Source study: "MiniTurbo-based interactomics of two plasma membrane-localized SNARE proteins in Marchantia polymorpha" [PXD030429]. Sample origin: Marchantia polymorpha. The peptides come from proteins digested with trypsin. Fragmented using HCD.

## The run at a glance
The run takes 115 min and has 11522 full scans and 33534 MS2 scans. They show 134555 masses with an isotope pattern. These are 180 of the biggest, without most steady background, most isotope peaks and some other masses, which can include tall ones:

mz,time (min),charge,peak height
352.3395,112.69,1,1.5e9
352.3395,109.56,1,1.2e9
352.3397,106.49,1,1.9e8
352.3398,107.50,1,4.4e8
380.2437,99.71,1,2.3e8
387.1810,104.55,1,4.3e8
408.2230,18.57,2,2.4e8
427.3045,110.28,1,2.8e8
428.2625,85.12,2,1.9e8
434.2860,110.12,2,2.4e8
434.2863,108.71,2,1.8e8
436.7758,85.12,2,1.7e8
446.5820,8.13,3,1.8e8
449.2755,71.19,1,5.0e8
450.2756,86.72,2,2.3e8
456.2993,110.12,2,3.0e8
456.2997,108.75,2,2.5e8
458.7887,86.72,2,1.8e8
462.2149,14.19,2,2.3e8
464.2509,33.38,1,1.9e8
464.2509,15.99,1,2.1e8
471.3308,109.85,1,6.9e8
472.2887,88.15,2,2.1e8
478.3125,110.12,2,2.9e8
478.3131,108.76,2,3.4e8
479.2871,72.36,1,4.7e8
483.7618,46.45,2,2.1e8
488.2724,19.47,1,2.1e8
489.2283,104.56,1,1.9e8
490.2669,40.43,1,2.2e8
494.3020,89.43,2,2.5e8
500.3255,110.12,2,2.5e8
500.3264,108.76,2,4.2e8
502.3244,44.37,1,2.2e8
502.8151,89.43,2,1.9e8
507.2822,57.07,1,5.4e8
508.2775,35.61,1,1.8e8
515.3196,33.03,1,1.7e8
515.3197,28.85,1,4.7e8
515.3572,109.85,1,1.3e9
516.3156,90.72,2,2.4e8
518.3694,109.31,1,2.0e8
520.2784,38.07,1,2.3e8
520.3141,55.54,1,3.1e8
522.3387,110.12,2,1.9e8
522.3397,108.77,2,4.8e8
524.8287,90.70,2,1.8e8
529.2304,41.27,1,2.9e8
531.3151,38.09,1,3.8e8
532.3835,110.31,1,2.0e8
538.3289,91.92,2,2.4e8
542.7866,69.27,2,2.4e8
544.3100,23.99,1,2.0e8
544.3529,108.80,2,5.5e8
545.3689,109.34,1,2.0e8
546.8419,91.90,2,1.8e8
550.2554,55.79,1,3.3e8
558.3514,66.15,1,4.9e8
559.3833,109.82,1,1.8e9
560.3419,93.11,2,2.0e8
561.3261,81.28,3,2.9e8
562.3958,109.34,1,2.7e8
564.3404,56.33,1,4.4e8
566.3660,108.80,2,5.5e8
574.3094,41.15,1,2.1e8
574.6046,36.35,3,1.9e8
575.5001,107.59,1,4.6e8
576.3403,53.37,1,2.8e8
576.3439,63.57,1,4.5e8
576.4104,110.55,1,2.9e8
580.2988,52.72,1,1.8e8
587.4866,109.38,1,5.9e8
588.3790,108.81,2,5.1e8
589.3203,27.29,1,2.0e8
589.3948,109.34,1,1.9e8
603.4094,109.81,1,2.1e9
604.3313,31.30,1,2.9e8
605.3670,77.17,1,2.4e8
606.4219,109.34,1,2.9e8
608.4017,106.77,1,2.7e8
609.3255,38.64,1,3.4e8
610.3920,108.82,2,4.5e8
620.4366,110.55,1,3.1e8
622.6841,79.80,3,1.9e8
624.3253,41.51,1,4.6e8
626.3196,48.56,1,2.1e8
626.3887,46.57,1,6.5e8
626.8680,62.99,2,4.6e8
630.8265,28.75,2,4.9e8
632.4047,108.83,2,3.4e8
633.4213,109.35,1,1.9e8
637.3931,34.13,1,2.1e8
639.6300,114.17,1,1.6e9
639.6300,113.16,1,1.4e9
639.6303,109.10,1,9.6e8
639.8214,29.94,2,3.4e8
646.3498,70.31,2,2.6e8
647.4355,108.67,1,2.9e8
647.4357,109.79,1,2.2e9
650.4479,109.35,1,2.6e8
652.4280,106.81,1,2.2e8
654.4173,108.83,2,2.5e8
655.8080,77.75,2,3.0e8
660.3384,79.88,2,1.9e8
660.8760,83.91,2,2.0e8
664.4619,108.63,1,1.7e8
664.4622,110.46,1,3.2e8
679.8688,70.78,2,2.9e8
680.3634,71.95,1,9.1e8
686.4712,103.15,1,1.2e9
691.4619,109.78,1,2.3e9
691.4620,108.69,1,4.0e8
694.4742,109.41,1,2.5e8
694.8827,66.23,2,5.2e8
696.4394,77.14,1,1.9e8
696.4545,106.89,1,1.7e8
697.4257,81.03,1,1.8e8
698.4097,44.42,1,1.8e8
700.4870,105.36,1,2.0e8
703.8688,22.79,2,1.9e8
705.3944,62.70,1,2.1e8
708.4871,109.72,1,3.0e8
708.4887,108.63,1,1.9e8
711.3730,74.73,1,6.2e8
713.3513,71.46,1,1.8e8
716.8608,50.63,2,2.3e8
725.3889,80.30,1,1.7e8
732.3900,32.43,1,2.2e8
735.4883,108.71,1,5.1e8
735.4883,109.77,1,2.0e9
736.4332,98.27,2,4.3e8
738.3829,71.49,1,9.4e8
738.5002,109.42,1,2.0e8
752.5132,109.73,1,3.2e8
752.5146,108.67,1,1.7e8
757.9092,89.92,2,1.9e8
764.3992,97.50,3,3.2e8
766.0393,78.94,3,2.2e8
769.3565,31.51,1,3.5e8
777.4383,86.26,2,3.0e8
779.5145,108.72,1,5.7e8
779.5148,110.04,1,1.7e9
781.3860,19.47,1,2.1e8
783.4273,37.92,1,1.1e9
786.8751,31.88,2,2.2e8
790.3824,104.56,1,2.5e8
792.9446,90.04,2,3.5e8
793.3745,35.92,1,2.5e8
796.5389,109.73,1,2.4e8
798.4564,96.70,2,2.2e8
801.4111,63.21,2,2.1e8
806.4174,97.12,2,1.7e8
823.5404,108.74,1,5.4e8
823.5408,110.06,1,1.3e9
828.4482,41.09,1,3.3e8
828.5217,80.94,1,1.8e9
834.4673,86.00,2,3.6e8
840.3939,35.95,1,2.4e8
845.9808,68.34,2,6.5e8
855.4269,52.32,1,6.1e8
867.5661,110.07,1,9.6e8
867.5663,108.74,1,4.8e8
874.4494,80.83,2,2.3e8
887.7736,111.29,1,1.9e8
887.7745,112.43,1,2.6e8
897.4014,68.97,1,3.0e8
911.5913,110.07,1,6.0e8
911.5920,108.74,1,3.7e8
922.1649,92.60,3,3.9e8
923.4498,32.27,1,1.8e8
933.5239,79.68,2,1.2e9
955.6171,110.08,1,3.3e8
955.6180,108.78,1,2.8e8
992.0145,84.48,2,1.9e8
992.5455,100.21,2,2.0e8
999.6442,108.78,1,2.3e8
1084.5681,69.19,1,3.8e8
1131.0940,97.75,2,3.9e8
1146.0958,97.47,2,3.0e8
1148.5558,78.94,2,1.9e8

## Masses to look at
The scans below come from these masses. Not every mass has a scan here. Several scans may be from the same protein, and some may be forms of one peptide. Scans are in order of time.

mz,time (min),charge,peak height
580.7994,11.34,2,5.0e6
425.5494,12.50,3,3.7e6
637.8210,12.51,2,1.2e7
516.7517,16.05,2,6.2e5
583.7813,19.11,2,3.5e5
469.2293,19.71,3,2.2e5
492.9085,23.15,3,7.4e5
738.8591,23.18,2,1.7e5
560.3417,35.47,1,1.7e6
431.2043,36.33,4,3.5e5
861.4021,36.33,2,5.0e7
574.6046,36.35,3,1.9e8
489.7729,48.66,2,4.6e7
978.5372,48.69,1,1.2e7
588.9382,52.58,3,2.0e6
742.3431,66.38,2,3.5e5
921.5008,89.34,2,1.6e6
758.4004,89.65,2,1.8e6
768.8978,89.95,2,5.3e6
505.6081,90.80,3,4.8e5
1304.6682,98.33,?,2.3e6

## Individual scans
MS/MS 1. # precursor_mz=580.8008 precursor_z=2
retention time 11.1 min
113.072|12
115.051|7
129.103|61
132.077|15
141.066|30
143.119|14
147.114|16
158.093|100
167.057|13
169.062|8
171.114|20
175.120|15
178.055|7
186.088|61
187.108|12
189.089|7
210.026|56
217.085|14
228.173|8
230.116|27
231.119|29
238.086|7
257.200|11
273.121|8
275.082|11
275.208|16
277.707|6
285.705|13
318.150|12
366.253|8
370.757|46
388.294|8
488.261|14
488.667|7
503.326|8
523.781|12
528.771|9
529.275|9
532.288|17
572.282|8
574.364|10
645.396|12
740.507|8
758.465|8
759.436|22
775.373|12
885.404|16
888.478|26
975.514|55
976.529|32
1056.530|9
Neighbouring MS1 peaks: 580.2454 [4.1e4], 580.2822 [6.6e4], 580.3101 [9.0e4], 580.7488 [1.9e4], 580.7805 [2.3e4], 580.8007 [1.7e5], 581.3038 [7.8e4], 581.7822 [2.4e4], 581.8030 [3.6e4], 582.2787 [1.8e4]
Fragment assignments:
- y1-H2O, 129.103
- y1, 147.114
- a2, 158.093
- b2-NH3, 169.062
- b2, 186.088
- y2-H2O, 257.200
- b3, 273.121
- y2, 275.208
- y3, 388.294
- y9++, 488.261
- y4, 503.326
- y10++, 523.781
- precursor-NH3++, 572.282
- y5, 574.364
- y6, 645.396
- y7, 759.436
- y8, 888.478
- y9, 975.514
Ranking:
- NASENAADLKK (near certain)
Source protein: F-ATPase gamma subunit (Mp_5g19870, A0AAF6BK76)

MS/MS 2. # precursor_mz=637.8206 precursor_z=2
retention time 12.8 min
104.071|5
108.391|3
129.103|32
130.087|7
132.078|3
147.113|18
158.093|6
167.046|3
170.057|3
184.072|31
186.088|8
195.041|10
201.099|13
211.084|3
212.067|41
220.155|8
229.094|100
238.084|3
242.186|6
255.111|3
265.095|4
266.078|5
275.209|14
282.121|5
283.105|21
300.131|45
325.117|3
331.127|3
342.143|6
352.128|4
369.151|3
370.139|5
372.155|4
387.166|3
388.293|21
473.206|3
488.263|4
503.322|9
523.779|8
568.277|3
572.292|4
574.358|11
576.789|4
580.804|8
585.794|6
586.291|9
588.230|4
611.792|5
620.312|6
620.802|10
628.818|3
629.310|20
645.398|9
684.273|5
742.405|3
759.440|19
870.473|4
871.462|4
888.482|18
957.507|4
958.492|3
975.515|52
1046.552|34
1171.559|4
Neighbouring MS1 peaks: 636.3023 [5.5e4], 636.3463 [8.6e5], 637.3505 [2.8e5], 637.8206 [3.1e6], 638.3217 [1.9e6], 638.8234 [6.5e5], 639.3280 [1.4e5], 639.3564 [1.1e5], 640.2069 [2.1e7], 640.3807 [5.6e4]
Relative to scan 1, this peptide measures about 114.04 Da heavier. The peaks in common include that scan's y4, y5, y6, y7, y8, y9, y9++ and y10++. Moved by the same mass: scan 1's b2 to 300.131 (b3 here), b3 to 387.166 (b4 here).
Fragment assignments:
- y1-H2O, 129.103
- y1-NH3, 130.087
- y1, 147.113
- int NA-CO, 158.093
- int NA, 186.088
- a2, 201.099
- b2-H2O, 211.084
- b2-NH3, 212.067
- b2, 229.094
- int LK, 242.186
- y2, 275.209
- b3-H2O, 282.121
- b3-NH3, 283.105
- b3, 300.131
- int SEN, 331.127
- b4-H2O, 369.151
- b4-NH3, 370.139
- int NAAD, 372.155
- b4, 387.166
- y3, 388.293
- y9++, 488.263
- y4, 503.322
- y10++, 523.779
- y11-NH3++, 572.292
- y5, 574.358
- y11++, 580.804
- precursor-H2O++, 628.818
- precursor-NH3++, 629.310
- y6, 645.398
- y7-NH3, 742.405
- y7, 759.440
- y8-H2O, 870.473
- y8-NH3, 871.462
- y8, 888.482
- y9-H2O, 957.507
- y9-NH3, 958.492
- y9, 975.515
- y10, 1046.552
Ranking:
- NNASENAADLKK (near certain)
Source protein: F-ATPase gamma subunit (Mp_5g19870, A0AAF6BK76)

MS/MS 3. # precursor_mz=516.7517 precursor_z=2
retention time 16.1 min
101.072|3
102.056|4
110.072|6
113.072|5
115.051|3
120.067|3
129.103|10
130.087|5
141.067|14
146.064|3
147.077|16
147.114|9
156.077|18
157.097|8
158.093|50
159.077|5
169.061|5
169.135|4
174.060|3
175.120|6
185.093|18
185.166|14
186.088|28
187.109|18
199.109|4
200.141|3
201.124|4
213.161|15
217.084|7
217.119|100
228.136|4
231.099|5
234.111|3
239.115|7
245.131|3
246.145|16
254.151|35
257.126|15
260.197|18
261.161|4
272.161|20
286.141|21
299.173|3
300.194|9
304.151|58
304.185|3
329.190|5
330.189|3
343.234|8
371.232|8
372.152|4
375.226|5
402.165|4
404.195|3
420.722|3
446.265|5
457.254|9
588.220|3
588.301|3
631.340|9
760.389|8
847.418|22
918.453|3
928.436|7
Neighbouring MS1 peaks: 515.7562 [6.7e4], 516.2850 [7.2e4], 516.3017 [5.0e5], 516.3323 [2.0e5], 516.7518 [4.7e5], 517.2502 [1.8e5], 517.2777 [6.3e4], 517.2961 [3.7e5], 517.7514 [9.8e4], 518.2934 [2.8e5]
Relative to scan 1, this peptide measures about 128.10 Da lighter. The peaks in common include that scan's b2 and y1. Moved by the same mass: scan 1's y3 to 260.197 (y2 here), y4 to 375.226 (y3 here), y5 to 446.265 (y4 here), y7 to 631.340 (y6 here), y8 to 760.389 (y7 here).
Fragment assignments:
- E immonium, 102.056
- y1-H2O, 129.103
- y1-NH3, 130.087
- y1, 147.114
- a2, 158.093
- b2-NH3, 169.061
- b2, 186.088
- int NAA, 257.126
- y2, 260.197
- int NAAD, 372.152
- y3, 375.226
- b4, 402.165
- y4, 446.265
- y6, 631.340
- y7, 760.389
- y8, 847.418
- y9, 918.453
Ranking:
- NASENAADLK (near certain)
Source protein: F-ATPase gamma subunit (Mp_5g19870, A0AAF6BK76)

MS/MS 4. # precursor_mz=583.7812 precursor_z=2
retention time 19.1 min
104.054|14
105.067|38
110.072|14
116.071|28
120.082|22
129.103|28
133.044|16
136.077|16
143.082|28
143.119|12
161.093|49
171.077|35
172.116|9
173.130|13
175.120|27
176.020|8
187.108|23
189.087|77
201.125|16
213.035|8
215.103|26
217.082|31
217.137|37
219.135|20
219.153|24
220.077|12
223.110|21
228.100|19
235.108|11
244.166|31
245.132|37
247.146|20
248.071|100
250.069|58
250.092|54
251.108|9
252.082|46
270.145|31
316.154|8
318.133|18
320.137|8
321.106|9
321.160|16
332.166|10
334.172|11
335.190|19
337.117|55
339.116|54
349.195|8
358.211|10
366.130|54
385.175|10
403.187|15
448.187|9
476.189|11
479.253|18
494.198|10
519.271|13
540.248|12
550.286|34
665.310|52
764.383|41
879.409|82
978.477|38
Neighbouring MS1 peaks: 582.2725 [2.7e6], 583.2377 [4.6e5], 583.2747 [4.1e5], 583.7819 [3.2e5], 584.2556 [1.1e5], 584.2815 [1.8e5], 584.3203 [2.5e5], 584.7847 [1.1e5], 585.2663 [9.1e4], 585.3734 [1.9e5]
Fragment assignments:
- y1-H2O, 129.103
- a2, 161.093
- b2-H2O, 171.077
- b2, 189.087
- b3-H2O, 270.145
- int TVD, 316.154
- y3, 335.190
- b4-H2O, 385.175
- b4, 403.187
- y5, 479.253
- y6, 550.286
- y7, 665.310
- y8, 764.383
- y9, 879.409
- y10, 978.477
Ranking:
- STVDVDAGSSTK (near certain)
Source protein: Uncharacterized protein (AXG93_1504s1150, A0A176VQR1)

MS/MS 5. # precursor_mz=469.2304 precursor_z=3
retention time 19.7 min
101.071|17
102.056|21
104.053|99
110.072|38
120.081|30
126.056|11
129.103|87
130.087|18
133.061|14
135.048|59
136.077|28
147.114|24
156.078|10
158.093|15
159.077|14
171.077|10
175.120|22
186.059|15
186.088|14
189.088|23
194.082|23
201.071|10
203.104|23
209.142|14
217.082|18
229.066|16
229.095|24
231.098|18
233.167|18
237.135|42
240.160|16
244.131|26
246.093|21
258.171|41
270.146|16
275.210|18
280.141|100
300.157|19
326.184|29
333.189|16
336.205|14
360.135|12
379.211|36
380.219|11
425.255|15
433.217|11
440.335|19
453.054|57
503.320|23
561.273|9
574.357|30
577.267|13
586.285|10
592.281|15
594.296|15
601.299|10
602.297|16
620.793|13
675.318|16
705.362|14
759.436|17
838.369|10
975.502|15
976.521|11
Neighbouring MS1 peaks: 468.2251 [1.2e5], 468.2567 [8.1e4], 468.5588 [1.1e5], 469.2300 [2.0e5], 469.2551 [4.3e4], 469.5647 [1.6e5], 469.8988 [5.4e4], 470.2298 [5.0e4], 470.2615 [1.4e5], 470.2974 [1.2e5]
Relative to scan 2, this peptide measures about 131.04 Da heavier. The peaks in common include scan 2's y1, y2, y4, y5, y7 and y9. Moved by the same mass: that scan's b2 to 360.135 (b3 here).
Fragment assignments:
- E immonium, 102.056
- M immonium, 104.053
- y1-H2O, 129.103
- y1-NH3, 130.087
- y1, 147.114
- b2-NH3, 229.066
- b2, 246.093
- y2, 275.210
- int ADL, 300.157
- b3, 360.135
- y7++, 380.219
- y4, 503.320
- y5, 574.357
- y7, 759.436
- y9, 975.502
Ranking:
- MNNASENAADLKK (near certain)
Source protein: F-ATPase gamma subunit (Mp_5g19870, A0AAF6BK76)

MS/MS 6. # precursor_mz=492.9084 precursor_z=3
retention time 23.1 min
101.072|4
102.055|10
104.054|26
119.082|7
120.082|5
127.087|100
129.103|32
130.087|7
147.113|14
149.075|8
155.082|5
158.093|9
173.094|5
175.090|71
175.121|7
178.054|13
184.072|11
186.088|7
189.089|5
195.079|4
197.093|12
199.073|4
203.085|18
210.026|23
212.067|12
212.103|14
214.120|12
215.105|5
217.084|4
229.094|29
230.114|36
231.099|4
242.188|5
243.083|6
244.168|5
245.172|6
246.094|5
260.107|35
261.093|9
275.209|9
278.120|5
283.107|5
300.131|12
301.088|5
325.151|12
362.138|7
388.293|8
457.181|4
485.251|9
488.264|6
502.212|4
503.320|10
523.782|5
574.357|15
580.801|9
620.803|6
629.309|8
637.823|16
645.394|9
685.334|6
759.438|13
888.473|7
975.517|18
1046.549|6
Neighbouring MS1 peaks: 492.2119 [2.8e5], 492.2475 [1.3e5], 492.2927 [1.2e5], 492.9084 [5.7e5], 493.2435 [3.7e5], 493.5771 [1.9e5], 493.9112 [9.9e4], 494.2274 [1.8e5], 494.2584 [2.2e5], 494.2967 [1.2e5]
Compared with scan 5, the neutral mass is about 71.03 Da heavier. Shared peaks include that scan's y1, y2, y4, y5, y7 and y9.
Fragment assignments:
- E immonium, 102.055
- M immonium, 104.054
- y1-H2O, 129.103
- y1-NH3, 130.087
- y1, 147.113
- a2, 175.090
- b2, 203.085
- y2, 275.209
- int NNA, 300.131
- y3, 388.293
- y9++, 488.264
- b5, 502.212
- y4, 503.320
- y10++, 523.782
- y5, 574.357
- y11++, 580.801
- y12-NH3++, 629.309
- y12++, 637.823
- y6, 645.394
- y7, 759.438
- y8, 888.473
- y9, 975.517
- y10, 1046.549
Ranking:
- AMNNASENAADLKK (near certain)
Source protein: F-ATPase gamma subunit (Mp_5g19870, A0AAF6BK76)

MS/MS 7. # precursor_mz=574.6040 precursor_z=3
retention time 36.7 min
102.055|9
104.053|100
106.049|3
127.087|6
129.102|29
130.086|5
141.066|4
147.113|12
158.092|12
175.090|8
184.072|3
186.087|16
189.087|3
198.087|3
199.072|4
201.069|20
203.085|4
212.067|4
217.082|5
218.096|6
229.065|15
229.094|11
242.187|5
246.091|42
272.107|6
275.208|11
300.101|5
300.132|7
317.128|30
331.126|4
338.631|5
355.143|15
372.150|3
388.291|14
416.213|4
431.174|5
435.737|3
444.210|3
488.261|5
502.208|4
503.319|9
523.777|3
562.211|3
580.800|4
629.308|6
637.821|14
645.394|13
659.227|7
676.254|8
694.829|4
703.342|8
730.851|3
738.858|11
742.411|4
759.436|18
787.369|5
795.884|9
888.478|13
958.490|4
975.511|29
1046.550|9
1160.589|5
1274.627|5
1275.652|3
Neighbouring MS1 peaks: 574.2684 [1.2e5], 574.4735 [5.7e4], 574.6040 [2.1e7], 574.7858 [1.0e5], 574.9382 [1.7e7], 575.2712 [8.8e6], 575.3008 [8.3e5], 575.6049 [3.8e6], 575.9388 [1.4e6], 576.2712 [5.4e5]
Compared with scan 6, this peptide measures about 245.09 Da heavier. The peaks in common include that scan's y7, y8, y9, y9++, y10, y10++, y11++ and y12++.
Fragment assignments:
- E immonium, 102.055
- M immonium, 104.053
- y1-H2O, 129.102
- y1-NH3, 130.086
- y1, 147.113
- int NA-CO, 158.092
- int AM-CO, 175.090
- int NA, 186.087
- int SE-CO, 189.087
- int SE-H2O, 199.072
- int AM, 203.085
- int SE, 217.082
- a2, 218.096
- b2-NH3, 229.065
- int NN, 229.094
- int LK, 242.187
- b2, 246.091
- y2, 275.208
- b3-NH3, 300.101
- int NNA, 300.132
- b3, 317.128
- int SEN, 331.126
- int NAAD, 372.150
- y3, 388.291
- int NAMN, 431.174
- y8-H2O++, 435.737
- y9++, 488.261
- y4, 503.319
- y10++, 523.777
- b5, 562.211
- y11++, 580.800
- y12-NH3++, 629.308
- y12++, 637.821
- y6, 645.394
- b6-NH3, 659.227
- b6, 676.254
- y13-NH3++, 694.829
- y13++, 703.342
- y14++, 738.858
- y7-NH3, 742.411
- y7, 759.436
- y15-NH3++, 787.369
- y15++, 795.884
- y8, 888.478
- y9-NH3, 958.490
- y9, 975.511
- y10, 1046.550
- y11, 1160.589
- y12, 1274.627
Ranking:
- MNAMNNASENAADLKK (near certain)
Source protein: F-ATPase gamma subunit (Mp_5g19870, A0AAF6BK76)

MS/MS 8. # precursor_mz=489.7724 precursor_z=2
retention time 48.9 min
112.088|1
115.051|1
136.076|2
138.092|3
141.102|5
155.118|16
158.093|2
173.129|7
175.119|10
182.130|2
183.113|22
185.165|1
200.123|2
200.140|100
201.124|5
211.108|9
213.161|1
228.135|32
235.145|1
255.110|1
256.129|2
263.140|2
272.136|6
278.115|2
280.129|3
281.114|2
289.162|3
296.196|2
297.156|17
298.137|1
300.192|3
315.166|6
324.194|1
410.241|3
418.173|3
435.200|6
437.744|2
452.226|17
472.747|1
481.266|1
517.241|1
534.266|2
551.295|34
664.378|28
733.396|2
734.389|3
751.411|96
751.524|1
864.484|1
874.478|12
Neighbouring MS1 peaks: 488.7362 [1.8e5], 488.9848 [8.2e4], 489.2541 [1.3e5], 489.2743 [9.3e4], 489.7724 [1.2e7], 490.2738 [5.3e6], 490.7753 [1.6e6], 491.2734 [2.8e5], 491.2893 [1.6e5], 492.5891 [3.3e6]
Fragment assignments:
- R-NH3 immonium, 112.088
- Y immonium, 136.076
- y1-NH3, 158.093
- int LS-CO, 173.129
- y1, 175.119
- int LS-H2O, 183.113
- int IV-CO, 185.165
- a2, 200.140
- int LS, 201.124
- b2-NH3, 211.108
- int IV, 213.161
- b2, 228.135
- int VY-CO, 235.145
- int VY, 263.140
- y2-NH3, 272.136
- int YN, 278.115
- y2, 289.162
- b3-H2O, 297.156
- b3-NH3, 298.137
- int SIV, 300.192
- b3, 315.166
- b4-H2O, 410.241
- y3-NH3, 435.200
- y3, 452.226
- y4-NH3, 534.266
- y4, 551.295
- y5, 664.378
- y6-H2O, 733.396
- y6-NH3, 734.389
- y6, 751.411
Ranking:
- NLSIVYNR (near certain)
Source protein: F-ATPase gamma subunit (Mp_5g19870, A0AAF6BK76)

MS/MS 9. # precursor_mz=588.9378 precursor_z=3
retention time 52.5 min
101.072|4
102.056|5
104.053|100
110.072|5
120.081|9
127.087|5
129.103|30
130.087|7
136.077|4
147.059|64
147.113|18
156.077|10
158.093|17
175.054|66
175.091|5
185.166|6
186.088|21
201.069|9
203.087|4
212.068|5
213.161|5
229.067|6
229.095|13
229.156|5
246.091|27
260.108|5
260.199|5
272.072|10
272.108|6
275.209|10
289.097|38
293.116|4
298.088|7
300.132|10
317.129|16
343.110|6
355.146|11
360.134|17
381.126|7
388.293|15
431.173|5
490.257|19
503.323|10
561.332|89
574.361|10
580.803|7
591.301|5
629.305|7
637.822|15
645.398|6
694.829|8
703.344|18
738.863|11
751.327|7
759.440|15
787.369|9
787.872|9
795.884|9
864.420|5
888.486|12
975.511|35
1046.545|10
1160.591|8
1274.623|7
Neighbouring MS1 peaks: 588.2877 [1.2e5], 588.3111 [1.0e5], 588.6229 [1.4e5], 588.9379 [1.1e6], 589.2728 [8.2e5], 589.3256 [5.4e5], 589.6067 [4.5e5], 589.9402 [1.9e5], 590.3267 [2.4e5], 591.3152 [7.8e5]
Relative to scan 7, this peptide measures about 43.00 Da heavier. The peaks in common include scan 7's y10, y11, y11++, y12, y12++, y13++, y14++ and y15++. Moved by the same mass: scan 7's b2 to 289.097, b3 to 360.134.
Fragment assignments:
- E immonium, 102.056
- M immonium, 104.053
- y1-H2O, 129.103
- y1-NH3, 130.087
- a1, 147.059
- y1, 147.113
- int NA-CO, 158.093
- b1, 175.054
- int AM-CO, 175.091
- int NA, 186.088
- int AM, 203.087
- int NN, 229.095
- int MN, 246.091
- b2-NH3, 272.072
- y2, 275.209
- b2, 289.097
- int NNA, 300.132
- int NAM, 317.129
- b3-NH3, 343.110
- b3, 360.134
- y3, 388.293
- int NAMN, 431.173
- y4, 503.323
- y5, 574.361
- y11++, 580.803
- y12-NH3++, 629.305
- y12++, 637.822
- y6, 645.398
- y13-NH3++, 694.829
- y13++, 703.344
- y14++, 738.863
- y7, 759.440
- y15-NH3++, 787.369
- y15-NH3++ isotope, 787.872
- y15++, 795.884
- y8, 888.486
- y9, 975.511
- y10, 1046.545
- y11, 1160.591
- y12, 1274.623
Ranking:
- [Carbamyl]-MNAMNNASENAADLKK (very likely)
Source protein: F-ATPase gamma subunit (Mp_5g19870, A0AAF6BK76)

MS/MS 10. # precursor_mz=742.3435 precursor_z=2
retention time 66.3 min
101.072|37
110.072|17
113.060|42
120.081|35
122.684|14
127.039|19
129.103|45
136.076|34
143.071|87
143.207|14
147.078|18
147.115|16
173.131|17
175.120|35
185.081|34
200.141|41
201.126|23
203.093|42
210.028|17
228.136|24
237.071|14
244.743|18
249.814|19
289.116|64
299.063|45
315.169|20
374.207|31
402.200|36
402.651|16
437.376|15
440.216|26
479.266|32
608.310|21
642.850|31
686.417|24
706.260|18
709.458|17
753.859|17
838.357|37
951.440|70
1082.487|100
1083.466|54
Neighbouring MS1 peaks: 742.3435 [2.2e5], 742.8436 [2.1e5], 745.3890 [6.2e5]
Fragment assignments:
- F immonium, 120.081
- y1-H2O, 129.103
- a2, 147.078
- y1, 147.115
- y2-H2O, 200.141
- y2-NH3, 201.126
- b3, 289.116
- y3-NH3, 315.169
- a4, 374.207
- b4, 402.200
- y4, 479.266
- y5, 608.310
- y7, 838.357
- y8, 951.440
- y9, 1082.487
Ranking:
- SSNIMLDDEFNAK (near certain)
Source protein: Protein kinase domain-containing protein (Mp_4g21350, A0AAF6BC99)

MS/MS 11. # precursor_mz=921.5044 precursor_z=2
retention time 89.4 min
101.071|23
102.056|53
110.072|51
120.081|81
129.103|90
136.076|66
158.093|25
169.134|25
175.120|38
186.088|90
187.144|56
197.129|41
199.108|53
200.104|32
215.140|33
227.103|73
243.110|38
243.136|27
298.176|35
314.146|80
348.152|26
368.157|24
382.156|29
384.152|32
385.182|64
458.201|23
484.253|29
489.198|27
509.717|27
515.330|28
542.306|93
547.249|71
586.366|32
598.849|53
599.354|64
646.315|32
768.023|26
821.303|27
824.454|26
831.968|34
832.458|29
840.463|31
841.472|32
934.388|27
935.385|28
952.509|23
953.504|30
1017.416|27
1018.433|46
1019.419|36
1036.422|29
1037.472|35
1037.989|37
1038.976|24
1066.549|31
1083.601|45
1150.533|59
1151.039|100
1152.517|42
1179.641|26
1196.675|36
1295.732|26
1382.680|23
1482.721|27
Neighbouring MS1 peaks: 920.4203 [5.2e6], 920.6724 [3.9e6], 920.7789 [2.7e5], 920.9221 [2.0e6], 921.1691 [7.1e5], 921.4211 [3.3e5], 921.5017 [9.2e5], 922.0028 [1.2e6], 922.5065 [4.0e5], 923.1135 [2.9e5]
Fragment assignments:
- a1, 101.071
- E immonium, 102.056
- b2, 200.104
- int GAN, 243.110
- int AGAN, 314.146
- y4, 348.152
- y6-H2O, 458.201
- b10++, 542.306
- y7, 547.249
- b11++, 598.849
- b6, 599.354
- y8, 646.315
- b8-NH3, 824.454
- b17-NH3++, 831.968
- b17++, 840.463
- b8, 841.472
- b10, 1083.601
- b11-NH3, 1179.641
- b11, 1196.675
- b12, 1295.732
Ranking:
- QAKITGEILEIVAGANASG (very likely)
Source protein: F-ATPase gamma subunit (Mp_5g19870, A0AAF6BK76)

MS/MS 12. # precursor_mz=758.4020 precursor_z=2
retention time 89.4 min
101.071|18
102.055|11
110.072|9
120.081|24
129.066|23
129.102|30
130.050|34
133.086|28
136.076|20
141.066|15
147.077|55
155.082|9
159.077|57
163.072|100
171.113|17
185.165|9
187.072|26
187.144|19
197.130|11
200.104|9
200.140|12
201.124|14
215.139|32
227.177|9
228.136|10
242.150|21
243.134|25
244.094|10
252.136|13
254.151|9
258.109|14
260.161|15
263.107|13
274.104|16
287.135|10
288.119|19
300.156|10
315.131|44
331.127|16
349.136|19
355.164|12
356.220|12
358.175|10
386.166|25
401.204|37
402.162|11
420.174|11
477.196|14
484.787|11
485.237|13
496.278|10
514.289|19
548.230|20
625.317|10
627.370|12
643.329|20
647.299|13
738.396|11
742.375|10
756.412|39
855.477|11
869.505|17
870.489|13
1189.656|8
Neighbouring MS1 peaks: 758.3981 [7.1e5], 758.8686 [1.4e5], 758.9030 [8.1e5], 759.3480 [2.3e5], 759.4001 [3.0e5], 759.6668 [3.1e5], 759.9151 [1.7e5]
Fragment assignments:
- E immonium, 102.055
- y2, 163.072
- a2, 187.144
- b2-H2O, 197.130
- int AGA, 200.104
- b2, 215.139
- int VAG, 228.136
- int GAN[Deamidated], 244.094
- b3-H2O, 254.151
- int AN[Deamidated]A, 258.109
- int N[Deamidated]AS, 274.104
- int TGE, 288.119
- int GEI, 300.156
- int AGAN[Deamidated], 315.131
- y4-H2O, 331.127
- y4, 349.136
- int EIL, 356.220
- b4, 401.204
- y5-H2O, 402.162
- y5, 420.174
- y6, 477.196
- b5-H2O, 496.278
- b5, 514.289
- y7, 548.230
- b6, 627.370
- y8, 647.299
- b7-H2O, 738.396
- y9-H2O, 742.375
- b7, 756.412
- b8, 869.505
Ranking:
- ITGEILEIVAGAN[Deamidated]ASG (near certain)
Source protein: F-ATPase gamma subunit (Mp_5g19870, A0AAF6BK76)

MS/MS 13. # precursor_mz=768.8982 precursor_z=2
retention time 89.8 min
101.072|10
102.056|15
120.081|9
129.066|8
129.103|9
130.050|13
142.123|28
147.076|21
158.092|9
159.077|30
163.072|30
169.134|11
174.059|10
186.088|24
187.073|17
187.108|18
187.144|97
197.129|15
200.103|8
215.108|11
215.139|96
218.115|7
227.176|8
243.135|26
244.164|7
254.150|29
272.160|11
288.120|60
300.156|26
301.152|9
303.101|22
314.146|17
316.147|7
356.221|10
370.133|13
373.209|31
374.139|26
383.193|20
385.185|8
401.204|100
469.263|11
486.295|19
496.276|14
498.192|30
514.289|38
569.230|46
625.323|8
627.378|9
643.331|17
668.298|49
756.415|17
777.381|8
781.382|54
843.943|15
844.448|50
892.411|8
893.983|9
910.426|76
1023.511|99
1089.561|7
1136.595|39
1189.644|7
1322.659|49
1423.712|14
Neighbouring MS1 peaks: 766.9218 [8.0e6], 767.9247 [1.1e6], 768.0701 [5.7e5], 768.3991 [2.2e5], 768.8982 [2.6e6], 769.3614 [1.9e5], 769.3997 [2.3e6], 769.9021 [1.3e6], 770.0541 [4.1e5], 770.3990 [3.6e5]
Fragment assignments: none made
Ranking: no reliable match

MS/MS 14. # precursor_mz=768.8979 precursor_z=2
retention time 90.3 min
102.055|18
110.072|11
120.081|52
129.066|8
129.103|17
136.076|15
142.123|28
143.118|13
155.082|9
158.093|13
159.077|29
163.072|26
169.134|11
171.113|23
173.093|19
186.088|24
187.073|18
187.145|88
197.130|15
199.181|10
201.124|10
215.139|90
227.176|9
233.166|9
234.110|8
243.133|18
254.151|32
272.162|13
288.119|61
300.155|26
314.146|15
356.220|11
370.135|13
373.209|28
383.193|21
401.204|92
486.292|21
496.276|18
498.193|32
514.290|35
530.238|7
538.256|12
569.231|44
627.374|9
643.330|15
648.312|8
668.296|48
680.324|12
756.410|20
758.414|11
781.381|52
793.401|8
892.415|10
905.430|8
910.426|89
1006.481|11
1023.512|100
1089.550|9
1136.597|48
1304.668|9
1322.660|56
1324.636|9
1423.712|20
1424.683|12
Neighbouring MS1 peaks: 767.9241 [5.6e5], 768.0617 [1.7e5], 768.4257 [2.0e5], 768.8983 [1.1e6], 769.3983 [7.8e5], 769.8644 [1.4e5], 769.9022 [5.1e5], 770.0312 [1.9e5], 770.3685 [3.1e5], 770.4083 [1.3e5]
Fragment assignments: none made
Ranking: unknown

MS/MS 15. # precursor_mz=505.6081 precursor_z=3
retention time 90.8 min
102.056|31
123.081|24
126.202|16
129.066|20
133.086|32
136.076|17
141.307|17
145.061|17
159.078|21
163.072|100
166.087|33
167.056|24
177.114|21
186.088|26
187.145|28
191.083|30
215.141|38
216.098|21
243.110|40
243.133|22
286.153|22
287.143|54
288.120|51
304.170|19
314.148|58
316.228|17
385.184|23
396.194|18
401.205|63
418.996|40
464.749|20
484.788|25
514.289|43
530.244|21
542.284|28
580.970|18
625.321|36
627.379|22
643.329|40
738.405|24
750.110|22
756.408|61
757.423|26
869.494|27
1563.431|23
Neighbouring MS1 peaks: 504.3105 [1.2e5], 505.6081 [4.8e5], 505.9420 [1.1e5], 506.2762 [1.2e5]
Against scan 12, the neutral mass is about 0.99 Da lighter. Recurring here: scan 12's b2, b4, b5, b6, b7, b8 and y2.
Fragment assignments:
- E immonium, 102.056
- y2-H2O, 145.061
- y2, 163.072
- a2, 187.145
- b2, 215.141
- y3-H2O, 216.098
- int GAN, 243.110
- int TGE, 288.120
- int AGAN, 314.148
- b4, 401.205
- b5, 514.289
- b6, 627.379
- b7-H2O, 738.405
- b7, 756.408
- b8, 869.494
Ranking:
- ITGEILEIVAGANASG (very likely)
Source protein: F-ATPase gamma subunit (Mp_5g19870, A0AAF6BK76)

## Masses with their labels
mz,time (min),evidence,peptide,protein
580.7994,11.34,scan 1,NASENAADLKK,F-ATPase gamma subunit (A0AAF6BK76)
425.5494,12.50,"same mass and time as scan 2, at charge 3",NNASENAADLKK,F-ATPase gamma subunit (A0AAF6BK76)
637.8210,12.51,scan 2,NNASENAADLKK,F-ATPase gamma subunit (A0AAF6BK76)
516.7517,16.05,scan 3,NASENAADLK,F-ATPase gamma subunit (A0AAF6BK76)
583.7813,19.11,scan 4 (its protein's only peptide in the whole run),STVDVDAGSSTK,Uncharacterized protein (A0A176VQR1) (rests on one peptide)
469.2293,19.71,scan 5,MNNASENAADLKK,F-ATPase gamma subunit (A0AAF6BK76)
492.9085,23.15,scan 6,AMNNASENAADLKK,F-ATPase gamma subunit (A0AAF6BK76)
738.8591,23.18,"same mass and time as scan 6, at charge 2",AMNNASENAADLKK,F-ATPase gamma subunit (A0AAF6BK76)
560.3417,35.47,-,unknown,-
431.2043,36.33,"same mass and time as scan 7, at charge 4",MNAMNNASENAADLKK,F-ATPase gamma subunit (A0AAF6BK76)
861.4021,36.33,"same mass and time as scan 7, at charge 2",MNAMNNASENAADLKK,F-ATPase gamma subunit (A0AAF6BK76)
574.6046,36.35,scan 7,MNAMNNASENAADLKK,F-ATPase gamma subunit (A0AAF6BK76)
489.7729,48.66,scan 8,NLSIVYNR,F-ATPase gamma subunit (A0AAF6BK76)
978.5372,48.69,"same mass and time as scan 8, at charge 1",NLSIVYNR,F-ATPase gamma subunit (A0AAF6BK76)
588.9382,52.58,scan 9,[Carbamyl]-MNAMNNASENAADLKK,F-ATPase gamma subunit (A0AAF6BK76)
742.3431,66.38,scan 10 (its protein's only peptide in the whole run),SSNIMLDDEFNAK,Protein kinase domain-containing protein (A0AAF6BC99) (rests on one peptide)
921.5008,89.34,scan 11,QAKITGEILEIVAGANASG,F-ATPase gamma subunit (A0AAF6BK76)
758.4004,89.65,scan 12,ITGEILEIVAGAN[Deamidated]ASG,F-ATPase gamma subunit (A0AAF6BK76)
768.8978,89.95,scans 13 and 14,unknown,-
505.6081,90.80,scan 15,ITGEILEIVAGANASG,F-ATPase gamma subunit (A0AAF6BK76)
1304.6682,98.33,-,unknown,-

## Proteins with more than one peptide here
- Scans 1, 2, 3, 5, 6, 7, 8, 9, 11, 12 and 15: 9 peptides of F-ATPase gamma subunit (Mp_5g19870, A0AAF6BK76). These scans cover residues 340-363 and 366-384 of its 384 residues.